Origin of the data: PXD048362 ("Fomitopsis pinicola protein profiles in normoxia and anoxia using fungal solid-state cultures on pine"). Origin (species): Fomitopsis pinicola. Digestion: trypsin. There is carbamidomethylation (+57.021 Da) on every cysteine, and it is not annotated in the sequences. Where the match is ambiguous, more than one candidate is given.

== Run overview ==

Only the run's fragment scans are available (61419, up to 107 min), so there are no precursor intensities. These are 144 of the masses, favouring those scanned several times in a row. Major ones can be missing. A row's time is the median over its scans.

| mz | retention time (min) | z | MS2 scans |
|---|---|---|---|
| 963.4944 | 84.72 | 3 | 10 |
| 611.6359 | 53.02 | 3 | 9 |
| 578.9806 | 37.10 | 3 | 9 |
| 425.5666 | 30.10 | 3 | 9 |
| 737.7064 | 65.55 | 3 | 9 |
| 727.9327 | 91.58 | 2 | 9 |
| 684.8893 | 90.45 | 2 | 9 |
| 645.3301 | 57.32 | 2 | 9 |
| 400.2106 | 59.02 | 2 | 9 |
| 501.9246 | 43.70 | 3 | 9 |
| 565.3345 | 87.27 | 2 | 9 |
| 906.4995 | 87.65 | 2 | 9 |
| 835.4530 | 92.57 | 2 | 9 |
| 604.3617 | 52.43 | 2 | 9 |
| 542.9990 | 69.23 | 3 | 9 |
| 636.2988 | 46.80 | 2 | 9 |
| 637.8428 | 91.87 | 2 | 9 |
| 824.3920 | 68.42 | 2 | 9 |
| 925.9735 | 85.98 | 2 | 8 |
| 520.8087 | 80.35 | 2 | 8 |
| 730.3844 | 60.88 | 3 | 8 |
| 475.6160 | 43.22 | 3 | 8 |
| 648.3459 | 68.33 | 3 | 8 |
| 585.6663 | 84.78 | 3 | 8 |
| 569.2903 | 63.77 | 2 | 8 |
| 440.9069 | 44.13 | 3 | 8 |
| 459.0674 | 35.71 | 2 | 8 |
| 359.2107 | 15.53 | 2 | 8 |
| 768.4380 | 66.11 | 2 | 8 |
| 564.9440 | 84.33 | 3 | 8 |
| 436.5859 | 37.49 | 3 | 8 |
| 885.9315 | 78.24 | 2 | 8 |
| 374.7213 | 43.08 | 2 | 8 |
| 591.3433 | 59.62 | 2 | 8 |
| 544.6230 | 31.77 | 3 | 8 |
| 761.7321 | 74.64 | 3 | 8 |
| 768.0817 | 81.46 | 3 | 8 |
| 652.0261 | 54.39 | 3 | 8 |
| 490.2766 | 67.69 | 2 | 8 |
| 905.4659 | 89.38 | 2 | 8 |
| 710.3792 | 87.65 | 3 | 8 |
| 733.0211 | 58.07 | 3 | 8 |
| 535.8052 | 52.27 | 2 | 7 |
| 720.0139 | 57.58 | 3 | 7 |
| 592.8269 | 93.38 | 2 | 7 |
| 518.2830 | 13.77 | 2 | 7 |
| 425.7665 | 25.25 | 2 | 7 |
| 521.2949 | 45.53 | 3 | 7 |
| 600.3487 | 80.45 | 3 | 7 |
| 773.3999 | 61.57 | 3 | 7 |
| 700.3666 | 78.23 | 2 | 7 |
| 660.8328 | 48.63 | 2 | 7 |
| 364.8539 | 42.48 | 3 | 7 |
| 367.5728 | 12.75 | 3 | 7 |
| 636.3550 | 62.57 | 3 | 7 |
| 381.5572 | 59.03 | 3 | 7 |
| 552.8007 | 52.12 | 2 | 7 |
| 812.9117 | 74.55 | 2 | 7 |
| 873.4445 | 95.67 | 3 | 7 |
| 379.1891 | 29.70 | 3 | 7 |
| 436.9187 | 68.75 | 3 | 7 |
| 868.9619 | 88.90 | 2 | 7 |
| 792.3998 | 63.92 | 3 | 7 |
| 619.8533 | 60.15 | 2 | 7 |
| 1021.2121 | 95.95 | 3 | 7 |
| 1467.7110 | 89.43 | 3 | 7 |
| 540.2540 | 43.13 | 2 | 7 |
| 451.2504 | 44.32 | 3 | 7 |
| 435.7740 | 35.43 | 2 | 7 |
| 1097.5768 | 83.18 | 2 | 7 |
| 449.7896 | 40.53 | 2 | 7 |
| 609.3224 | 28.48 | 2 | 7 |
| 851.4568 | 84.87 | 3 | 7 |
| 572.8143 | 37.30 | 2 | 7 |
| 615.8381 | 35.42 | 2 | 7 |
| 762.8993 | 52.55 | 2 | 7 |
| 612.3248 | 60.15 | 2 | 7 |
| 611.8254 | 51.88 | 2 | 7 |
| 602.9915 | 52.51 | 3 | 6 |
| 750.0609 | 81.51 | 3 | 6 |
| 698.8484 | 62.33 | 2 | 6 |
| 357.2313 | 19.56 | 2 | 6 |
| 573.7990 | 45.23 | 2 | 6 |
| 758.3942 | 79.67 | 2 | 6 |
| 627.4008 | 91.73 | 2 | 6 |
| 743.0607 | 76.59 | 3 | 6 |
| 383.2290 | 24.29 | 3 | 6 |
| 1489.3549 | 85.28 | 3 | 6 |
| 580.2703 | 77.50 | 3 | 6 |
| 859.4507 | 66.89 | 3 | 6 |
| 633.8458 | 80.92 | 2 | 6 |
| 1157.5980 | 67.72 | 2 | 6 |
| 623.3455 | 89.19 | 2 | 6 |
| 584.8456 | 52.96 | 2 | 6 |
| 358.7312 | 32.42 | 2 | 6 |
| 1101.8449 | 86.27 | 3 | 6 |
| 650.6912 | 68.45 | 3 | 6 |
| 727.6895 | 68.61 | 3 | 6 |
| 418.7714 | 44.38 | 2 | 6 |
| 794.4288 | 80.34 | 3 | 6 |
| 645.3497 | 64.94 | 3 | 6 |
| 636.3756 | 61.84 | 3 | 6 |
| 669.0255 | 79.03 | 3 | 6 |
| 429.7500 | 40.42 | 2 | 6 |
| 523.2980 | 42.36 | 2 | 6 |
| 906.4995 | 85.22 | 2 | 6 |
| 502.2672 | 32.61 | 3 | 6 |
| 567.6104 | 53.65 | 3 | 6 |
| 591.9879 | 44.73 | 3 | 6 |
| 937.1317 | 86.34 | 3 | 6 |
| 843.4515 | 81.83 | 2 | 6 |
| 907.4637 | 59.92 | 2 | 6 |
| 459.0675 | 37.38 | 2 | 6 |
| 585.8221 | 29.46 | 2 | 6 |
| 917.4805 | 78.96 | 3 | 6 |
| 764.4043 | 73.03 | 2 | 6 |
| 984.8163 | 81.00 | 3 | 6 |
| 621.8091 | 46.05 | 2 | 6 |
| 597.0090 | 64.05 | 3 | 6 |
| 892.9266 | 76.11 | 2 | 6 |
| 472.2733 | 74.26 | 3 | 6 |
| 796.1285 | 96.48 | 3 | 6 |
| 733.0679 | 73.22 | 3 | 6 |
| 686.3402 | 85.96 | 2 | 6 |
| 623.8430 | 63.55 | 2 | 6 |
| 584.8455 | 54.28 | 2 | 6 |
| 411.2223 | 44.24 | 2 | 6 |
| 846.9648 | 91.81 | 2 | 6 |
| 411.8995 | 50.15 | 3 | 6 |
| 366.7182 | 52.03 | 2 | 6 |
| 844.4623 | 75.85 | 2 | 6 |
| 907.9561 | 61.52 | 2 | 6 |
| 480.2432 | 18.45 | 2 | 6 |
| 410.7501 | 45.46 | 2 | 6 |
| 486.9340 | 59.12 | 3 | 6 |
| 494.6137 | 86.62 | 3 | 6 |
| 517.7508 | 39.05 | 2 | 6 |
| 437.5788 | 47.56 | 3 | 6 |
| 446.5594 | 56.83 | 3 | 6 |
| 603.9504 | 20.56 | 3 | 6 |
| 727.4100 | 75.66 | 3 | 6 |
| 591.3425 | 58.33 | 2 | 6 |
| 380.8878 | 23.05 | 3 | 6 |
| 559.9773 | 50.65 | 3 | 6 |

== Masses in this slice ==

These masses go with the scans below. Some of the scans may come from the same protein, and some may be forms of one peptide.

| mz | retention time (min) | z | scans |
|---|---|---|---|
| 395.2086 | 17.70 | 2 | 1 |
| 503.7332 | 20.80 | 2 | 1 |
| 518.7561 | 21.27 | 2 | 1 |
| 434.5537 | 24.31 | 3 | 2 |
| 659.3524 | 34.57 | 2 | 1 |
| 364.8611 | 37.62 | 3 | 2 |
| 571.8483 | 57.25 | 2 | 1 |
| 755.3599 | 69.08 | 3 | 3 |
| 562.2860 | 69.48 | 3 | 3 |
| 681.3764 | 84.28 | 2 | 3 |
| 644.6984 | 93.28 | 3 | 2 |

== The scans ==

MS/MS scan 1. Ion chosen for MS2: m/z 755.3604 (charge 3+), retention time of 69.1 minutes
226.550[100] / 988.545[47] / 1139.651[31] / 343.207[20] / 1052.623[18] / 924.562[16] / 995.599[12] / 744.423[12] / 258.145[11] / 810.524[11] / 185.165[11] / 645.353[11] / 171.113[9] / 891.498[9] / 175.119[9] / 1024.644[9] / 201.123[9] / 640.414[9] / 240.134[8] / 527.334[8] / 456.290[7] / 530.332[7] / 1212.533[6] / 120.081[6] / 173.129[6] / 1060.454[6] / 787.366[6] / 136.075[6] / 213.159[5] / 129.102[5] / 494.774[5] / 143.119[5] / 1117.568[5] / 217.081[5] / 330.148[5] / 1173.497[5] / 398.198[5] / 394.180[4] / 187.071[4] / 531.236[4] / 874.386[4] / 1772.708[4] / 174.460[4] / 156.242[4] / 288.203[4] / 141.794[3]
Interpretation: HFVM[Oxidation]QQSGESEPFVDEILR
Confidence: 0.99
Could also be: none
Protein: Importin N-terminal domain-containing protein (DAEQUDRAFT_727274, A0A165Q6F5, Daedalea quercina)
Interpreted peaks: imm(F) at 120.081, y1 at 175.119, y2 at 288.203, b5^2 at 330.148, b6^2 at 394.180, y8^2 at 494.774, y4 at 530.332, b4 at 531.236, y5 at 645.353, y6 at 744.423, b6 at 787.366, b7 at 874.386, y7 at 891.498, y8 at 988.545, b9 at 1060.454, y9 at 1117.568, b11-64 at 1212.533

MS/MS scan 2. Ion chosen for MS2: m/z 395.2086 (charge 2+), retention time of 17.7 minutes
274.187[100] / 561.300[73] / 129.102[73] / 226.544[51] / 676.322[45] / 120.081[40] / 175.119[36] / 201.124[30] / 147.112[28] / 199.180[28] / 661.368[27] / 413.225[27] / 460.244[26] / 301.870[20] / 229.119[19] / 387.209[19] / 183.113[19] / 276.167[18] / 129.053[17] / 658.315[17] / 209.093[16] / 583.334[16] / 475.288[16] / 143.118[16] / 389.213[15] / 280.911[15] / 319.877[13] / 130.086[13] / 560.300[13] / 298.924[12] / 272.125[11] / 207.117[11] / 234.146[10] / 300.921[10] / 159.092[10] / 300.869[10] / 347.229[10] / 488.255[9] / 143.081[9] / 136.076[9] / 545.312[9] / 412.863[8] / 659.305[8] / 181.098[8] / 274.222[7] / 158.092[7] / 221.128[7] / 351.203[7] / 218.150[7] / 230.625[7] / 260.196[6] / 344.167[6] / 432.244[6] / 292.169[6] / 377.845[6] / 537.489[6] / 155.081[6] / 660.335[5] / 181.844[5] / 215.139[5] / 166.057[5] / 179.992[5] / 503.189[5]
Interpretation: LDTADVR
Confidence: 0.99
Could also be: none
Protein: SMP-30/Gluconolactonase/LRE-like region domain-containing protein (FOMPIDRAFT_1124674, S8FCI6, Fomitopsis schrenkii)
Interpreted peaks: y1-17 at 158.092, y1 at 175.119, a2 at 201.124, b2 at 229.119, y4^2 at 230.625, y2 at 274.187, y3 at 389.213, y4 at 460.244, y5 at 561.300, y6-18 at 658.315, y6-17 at 659.305, y6 at 676.322

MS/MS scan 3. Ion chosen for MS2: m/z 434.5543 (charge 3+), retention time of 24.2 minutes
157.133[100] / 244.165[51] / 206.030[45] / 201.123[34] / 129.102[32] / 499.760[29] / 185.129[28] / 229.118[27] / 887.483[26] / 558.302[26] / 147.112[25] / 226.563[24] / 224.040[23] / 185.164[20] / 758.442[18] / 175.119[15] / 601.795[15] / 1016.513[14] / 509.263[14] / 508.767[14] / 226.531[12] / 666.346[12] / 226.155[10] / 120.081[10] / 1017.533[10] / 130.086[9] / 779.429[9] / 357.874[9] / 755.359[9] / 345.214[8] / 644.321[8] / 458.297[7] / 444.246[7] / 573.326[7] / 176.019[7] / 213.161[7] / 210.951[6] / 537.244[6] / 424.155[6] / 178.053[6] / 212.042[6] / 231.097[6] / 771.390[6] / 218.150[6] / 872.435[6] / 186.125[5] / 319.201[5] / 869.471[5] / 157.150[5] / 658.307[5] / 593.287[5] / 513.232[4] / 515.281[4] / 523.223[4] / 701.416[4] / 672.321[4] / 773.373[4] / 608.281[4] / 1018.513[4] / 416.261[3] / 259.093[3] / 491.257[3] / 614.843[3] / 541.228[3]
Interpretation: VGNDHIAFETAK
Confidence: 0.99
Could also be: none
Protein: Mago nashi (FOMPIDRAFT_1026258, S8DSS6, Fomitopsis schrenkii)
Interpreted peaks: imm(F) at 120.081, a2 at 129.102, y1-17 at 130.086, y1 at 147.112, y2-17 at 201.123, y2 at 218.150, y3 at 319.201, b5 at 523.223, y11-17^2 at 593.287, y11^2 at 601.795, y6 at 666.346, y7 at 779.429

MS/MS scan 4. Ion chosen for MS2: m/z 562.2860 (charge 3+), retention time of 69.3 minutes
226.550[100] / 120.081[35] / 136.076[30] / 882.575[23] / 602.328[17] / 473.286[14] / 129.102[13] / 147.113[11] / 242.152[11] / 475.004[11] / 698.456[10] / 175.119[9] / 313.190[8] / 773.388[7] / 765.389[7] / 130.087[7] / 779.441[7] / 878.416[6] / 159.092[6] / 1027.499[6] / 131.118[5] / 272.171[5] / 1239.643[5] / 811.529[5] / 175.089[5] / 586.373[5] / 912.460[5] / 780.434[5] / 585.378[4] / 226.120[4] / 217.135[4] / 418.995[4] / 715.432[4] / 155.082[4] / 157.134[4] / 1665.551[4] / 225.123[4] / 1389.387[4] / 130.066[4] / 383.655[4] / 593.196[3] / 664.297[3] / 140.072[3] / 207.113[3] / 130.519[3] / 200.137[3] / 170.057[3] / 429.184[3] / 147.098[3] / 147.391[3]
Interpretation: MADKLVDFYEANLR
Confidence: 0.95
Could also be: none
Protein: Chromo domain-containing protein (FOMPIDRAFT_1121337, S8FHU1, Fomitopsis schrenkii)
Interpreted peaks: imm(F) at 120.081, imm(Y) at 136.076, a2 at 175.089, y1 at 175.119, b4-17 at 429.184, y4 at 473.286, y5 at 602.328, y6 at 765.389, b7 at 773.388, y7 at 912.460, y8 at 1027.499, y10 at 1239.643

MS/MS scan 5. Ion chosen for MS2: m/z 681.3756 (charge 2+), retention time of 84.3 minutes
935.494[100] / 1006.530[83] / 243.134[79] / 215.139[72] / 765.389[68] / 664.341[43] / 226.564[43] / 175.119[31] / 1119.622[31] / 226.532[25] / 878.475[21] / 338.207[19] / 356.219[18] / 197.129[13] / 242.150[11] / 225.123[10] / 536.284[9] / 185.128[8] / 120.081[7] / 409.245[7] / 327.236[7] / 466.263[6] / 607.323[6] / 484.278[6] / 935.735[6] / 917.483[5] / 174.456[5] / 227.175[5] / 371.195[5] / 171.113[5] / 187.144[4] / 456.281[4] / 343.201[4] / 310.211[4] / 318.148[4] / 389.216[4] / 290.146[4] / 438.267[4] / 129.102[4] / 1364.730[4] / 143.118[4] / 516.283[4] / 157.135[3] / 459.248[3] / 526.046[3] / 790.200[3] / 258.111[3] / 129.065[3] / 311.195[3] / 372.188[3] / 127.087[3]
Interpretation: ELLAGLTGAFVDR
Confidence: 0.99
Could also be: none
Protein: CipC protein (FOMPIDRAFT_49484, S8G0A2, Fomitopsis schrenkii)
Interpreted peaks: imm(F) at 120.081, internal AG at 129.065, internal GL-28 at 143.118, internal LA-28 at 157.135, internal GL at 171.113, y1 at 175.119, internal LA at 185.128, a2 at 215.139, b2-18 at 225.123, internal LL at 227.175, internal LAG at 242.150, b2 at 243.134, y2 at 290.146, b3-18 at 338.207, internal AGLT at 343.201, b3 at 356.219, y3-17 at 372.188, y3 at 389.216, b4-18 at 409.245, a5 at 456.281, y9-18^2 at 459.248, b5-18 at 466.263, b5 at 484.278, y4 at 536.284, y5 at 607.323, y6 at 664.341, y7 at 765.389, y8 at 878.475, y9-18 at 917.483, y9 at 935.494, y10 at 1006.530, y11 at 1119.622

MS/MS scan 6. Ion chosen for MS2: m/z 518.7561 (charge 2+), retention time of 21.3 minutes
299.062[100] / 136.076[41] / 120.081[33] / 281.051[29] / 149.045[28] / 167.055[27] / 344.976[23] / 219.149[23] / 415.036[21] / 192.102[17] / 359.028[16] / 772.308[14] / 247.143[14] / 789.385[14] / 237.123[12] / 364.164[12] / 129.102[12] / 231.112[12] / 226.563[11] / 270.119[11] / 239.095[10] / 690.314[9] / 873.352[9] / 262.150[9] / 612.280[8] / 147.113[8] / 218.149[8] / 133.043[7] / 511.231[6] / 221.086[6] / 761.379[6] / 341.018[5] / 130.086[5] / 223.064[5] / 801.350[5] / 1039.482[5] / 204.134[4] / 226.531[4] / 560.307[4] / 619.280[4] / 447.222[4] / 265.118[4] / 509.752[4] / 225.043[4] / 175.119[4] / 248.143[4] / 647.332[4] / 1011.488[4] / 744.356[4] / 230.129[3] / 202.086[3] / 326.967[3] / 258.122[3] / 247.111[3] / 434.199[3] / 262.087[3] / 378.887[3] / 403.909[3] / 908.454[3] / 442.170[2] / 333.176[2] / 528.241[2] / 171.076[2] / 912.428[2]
Interpretation: QFNSLNDAK
Confidence: 0.90
Could also be: none
Protein: SMP-30/Gluconolactonase/LRE-like region domain-containing protein (FOMPIDRAFT_1124674, S8FCI6, Fomitopsis schrenkii)
Interpreted peaks: imm(F) at 120.081, y1-18 at 129.102, y1-17 at 130.086, y1 at 147.113, y2 at 218.149, a2 at 248.143, b2-18 at 258.122, y3 at 333.176, y4 at 447.222, prec-18^2 at 509.752, y5 at 560.307, y6 at 647.332, y7-17 at 744.356, y7 at 761.379, b7-18 at 801.350, y8 at 908.454
Apparently also in the isolation window: VFVANAGDSR (2+), giving y1 at 175.119, b2 at 247.143, y2 at 262.150, y4 at 434.199, y6 at 619.280, y7 at 690.314, y8 at 789.385

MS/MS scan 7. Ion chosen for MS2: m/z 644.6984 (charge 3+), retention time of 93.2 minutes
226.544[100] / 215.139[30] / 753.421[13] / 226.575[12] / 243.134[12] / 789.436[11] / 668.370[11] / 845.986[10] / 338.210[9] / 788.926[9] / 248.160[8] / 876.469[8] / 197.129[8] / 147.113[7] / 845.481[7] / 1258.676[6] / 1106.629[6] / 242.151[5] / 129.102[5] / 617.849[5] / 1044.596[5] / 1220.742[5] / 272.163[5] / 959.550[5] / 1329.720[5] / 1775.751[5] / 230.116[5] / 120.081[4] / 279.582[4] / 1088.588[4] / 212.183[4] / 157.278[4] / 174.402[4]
Relative to scan 5, the neutral mass is about 570.34 Da heavier. The peaks in common include scan 5's b2. Moved by the same mass: scan 5's y3 to 959.550 (y8 here), y4 to 1106.629 (y9 here).
Interpretation: ELLAGLTGAFVDRIVETK
Confidence: 0.99
Could also be: none
Protein: CipC protein (FOMPIDRAFT_49484, S8G0A2, Fomitopsis schrenkii)
Interpreted peaks: imm(F) at 120.081, y1-18 at 129.102, y1 at 147.113, a2 at 215.139, internal LAG at 242.151, b2 at 243.134, y2 at 248.160, internal GLT at 272.163, b3-18 at 338.210, y11^2 at 617.849, y12^2 at 668.370, y14^2 at 753.421, y16^2 at 845.481, y16^2 iso1 at 845.986, y8 at 959.550, y9 at 1106.629

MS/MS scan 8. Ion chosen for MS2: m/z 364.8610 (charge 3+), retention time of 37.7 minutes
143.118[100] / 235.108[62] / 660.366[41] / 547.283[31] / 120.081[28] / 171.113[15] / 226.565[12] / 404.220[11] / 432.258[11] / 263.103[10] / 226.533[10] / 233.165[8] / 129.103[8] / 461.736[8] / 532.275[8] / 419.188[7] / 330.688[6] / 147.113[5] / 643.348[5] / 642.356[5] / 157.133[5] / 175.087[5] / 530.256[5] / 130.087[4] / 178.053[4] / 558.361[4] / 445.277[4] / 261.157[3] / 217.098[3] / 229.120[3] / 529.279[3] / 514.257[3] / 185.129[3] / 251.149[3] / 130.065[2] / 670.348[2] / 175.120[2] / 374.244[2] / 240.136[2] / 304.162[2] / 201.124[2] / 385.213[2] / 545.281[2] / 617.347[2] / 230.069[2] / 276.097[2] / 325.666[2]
Interpretation: GLDFIDREK
Confidence: 0.99
Could also be: none
Protein: CipC protein (FOMPIDRAFT_49484, S8G0A2, Fomitopsis schrenkii)
Interpreted peaks: imm(F) at 120.081, y1-18 at 129.103, y1-17 at 130.087, a2 at 143.118, y1 at 147.113, b2 at 171.113, internal LD-28 at 201.124, internal LD at 229.120, internal DF-28 at 235.108, internal DF at 263.103, y5^2 at 330.688, y6^2 at 404.220, y3 at 432.258, y7^2 at 461.736, y4-18 at 529.279, y4-17 at 530.256, y4 at 547.283, y5-18 at 642.356, y5-17 at 643.348, y5 at 660.366

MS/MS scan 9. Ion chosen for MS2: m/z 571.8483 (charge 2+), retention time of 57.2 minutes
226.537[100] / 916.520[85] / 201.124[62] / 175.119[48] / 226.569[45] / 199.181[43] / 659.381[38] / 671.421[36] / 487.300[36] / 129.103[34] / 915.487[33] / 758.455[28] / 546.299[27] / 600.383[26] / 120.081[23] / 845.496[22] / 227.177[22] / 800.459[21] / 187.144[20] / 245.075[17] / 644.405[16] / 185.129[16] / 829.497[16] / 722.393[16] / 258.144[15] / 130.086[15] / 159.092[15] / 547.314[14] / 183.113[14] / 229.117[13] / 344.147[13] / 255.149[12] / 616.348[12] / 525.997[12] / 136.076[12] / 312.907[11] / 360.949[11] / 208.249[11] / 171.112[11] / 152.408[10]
Interpretation: LLSAVLTGVNR
Confidence: 0.99
Could also be: none
Protein: CBF-domain-containing protein (DAEQUDRAFT_729004, A0A165NZH1, Daedalea quercina)
Interpreted peaks: y1 at 175.119, a2 at 199.181, b2 at 227.177, internal SAV at 258.144, y5 at 546.299, y6 at 659.381, y7 at 758.455, y8 at 829.497, y9 at 916.520
Apparently also in the isolation window: DLDEAIALQR (2+), giving b2 at 229.117, b3 at 344.147, y4 at 487.300, y5 at 600.383, y6 at 671.421, y7 at 800.459, y8 at 915.487

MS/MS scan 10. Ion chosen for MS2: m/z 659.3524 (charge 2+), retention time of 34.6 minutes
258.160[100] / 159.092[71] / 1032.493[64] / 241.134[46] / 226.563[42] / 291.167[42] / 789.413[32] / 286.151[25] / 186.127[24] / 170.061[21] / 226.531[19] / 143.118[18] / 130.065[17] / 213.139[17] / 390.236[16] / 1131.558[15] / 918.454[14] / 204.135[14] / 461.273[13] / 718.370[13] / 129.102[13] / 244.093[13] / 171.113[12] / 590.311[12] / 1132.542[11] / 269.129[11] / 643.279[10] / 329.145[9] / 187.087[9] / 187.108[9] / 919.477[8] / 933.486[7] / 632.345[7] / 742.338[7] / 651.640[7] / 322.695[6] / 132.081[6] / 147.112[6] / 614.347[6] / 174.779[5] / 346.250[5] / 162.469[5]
Interpretation: unidentified
A peptide near this m/z would explain some peaks: WVNEAQEAVSGK (2+), giving y1 at 147.112, y2 at 204.135, y3 at 291.167, y4 at 390.236, y5 at 461.273, y6 at 590.311, y7 at 718.370, y8 at 789.413, y9 at 918.454, y10 at 1032.493, y11 at 1131.558

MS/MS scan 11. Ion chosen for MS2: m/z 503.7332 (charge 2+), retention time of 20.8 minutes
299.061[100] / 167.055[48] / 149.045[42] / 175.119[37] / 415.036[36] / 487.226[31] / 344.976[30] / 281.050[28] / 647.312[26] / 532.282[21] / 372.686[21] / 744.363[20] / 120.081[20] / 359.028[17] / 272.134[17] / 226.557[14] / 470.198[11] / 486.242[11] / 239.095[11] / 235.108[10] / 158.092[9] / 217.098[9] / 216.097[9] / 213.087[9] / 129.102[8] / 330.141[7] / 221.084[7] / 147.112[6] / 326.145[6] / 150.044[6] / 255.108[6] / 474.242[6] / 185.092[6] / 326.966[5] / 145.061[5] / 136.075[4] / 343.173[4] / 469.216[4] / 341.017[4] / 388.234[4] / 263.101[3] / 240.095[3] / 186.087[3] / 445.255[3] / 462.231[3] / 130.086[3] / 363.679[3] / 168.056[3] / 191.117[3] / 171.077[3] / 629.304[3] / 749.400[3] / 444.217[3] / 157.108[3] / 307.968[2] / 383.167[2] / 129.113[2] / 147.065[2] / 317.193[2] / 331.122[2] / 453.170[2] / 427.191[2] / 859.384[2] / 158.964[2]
Interpretation: FDPDSGNVR
Confidence: 0.99
Could also be: none
Protein: SMP-30/Gluconolactonase/LRE-like region domain-containing protein (FOMPIDRAFT_1124674, S8FCI6, Fomitopsis schrenkii)
Interpreted peaks: imm(F) at 120.081, imm(R) at 129.113, y1-18 at 157.108, y1-17 at 158.092, y1 at 175.119, a2 at 235.108, b2 at 263.101, y7-18^2 at 363.679, y7^2 at 372.686, y3 at 388.234, y4 at 445.255, y5 at 532.282, y6-18 at 629.304, y6 at 647.312, y7 at 744.363, y8 at 859.384

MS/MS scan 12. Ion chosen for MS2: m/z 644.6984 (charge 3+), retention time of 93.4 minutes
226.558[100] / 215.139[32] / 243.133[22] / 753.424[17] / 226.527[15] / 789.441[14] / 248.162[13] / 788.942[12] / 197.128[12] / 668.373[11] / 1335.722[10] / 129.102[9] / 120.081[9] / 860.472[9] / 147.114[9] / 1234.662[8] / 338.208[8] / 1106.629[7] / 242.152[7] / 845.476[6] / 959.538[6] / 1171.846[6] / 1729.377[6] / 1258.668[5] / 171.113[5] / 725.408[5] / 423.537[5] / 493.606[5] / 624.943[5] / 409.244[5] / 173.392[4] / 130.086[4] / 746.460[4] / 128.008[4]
Same precursor as scan 7 and at about the same time. The peaks in common include scan 7's b2, y1, y2, y8, y9, y12^2, y14^2 and y16^2.
Interpretation: ELLAGLTGAFVDRIVETK
Confidence: 0.99
Could also be: none
Protein: CipC protein (FOMPIDRAFT_49484, S8G0A2, Fomitopsis schrenkii)
Interpreted peaks: imm(F) at 120.081, y1-18 at 129.102, y1-17 at 130.086, y1 at 147.114, internal GL at 171.113, a2 at 215.139, internal LAG at 242.152, b2 at 243.133, y2 at 248.162, b3-18 at 338.208, b4-18 at 409.244, y12^2 at 668.373, y14^2 at 753.424, y15^2 at 788.942, y15^2 iso1 at 789.441, y16^2 at 845.476, y7 at 860.472, y8 at 959.538, y9 at 1106.629, y11 at 1234.662, y12 at 1335.722

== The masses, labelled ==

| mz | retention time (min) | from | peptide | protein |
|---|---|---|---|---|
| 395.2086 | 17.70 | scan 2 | LDTADVR | SMP-30/Gluconolactonase/LRE-like region domain-containing protein (S8FCI6) |
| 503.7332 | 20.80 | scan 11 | FDPDSGNVR | SMP-30/Gluconolactonase/LRE-like region domain-containing protein (S8FCI6) |
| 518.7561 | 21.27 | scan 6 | QFNSLNDAK | SMP-30/Gluconolactonase/LRE-like region domain-containing protein (S8FCI6) |
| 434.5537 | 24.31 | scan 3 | VGNDHIAFETAK | Mago nashi (S8DSS6) |
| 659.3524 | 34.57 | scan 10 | unlabelled | - |
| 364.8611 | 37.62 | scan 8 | GLDFIDREK | CipC protein (S8G0A2) |
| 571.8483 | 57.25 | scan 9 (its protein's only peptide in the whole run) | LLSAVLTGVNR | CBF-domain-containing protein (A0A165NZH1) (rests on one peptide) |
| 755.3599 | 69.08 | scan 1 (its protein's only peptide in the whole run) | HFVM[Oxidation]QQSGESEPFVDEILR | Importin N-terminal domain-containing protein (A0A165Q6F5) (rests on one peptide) |
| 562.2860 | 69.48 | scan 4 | MADKLVDFYEANLR | Chromo domain-containing protein (S8FHU1) |
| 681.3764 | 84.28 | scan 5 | ELLAGLTGAFVDR | CipC protein (S8G0A2) |
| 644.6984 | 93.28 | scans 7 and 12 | ELLAGLTGAFVDRIVETK | CipC protein (S8G0A2) |

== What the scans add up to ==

- Scans 2, 6 and 11: 3 peptides of SMP-30/Gluconolactonase/LRE-like region domain-containing protein (FOMPIDRAFT_1124674, S8FCI6, Fomitopsis schrenkii). These scans cover residues 165-171, 221-229 and 263-271 of its 412 residues.
- Scans 5, 7, 8 and 12: 3 peptides of CipC protein (FOMPIDRAFT_49484, S8G0A2, Fomitopsis schrenkii). These scans cover residues 58-84 of its 104 residues.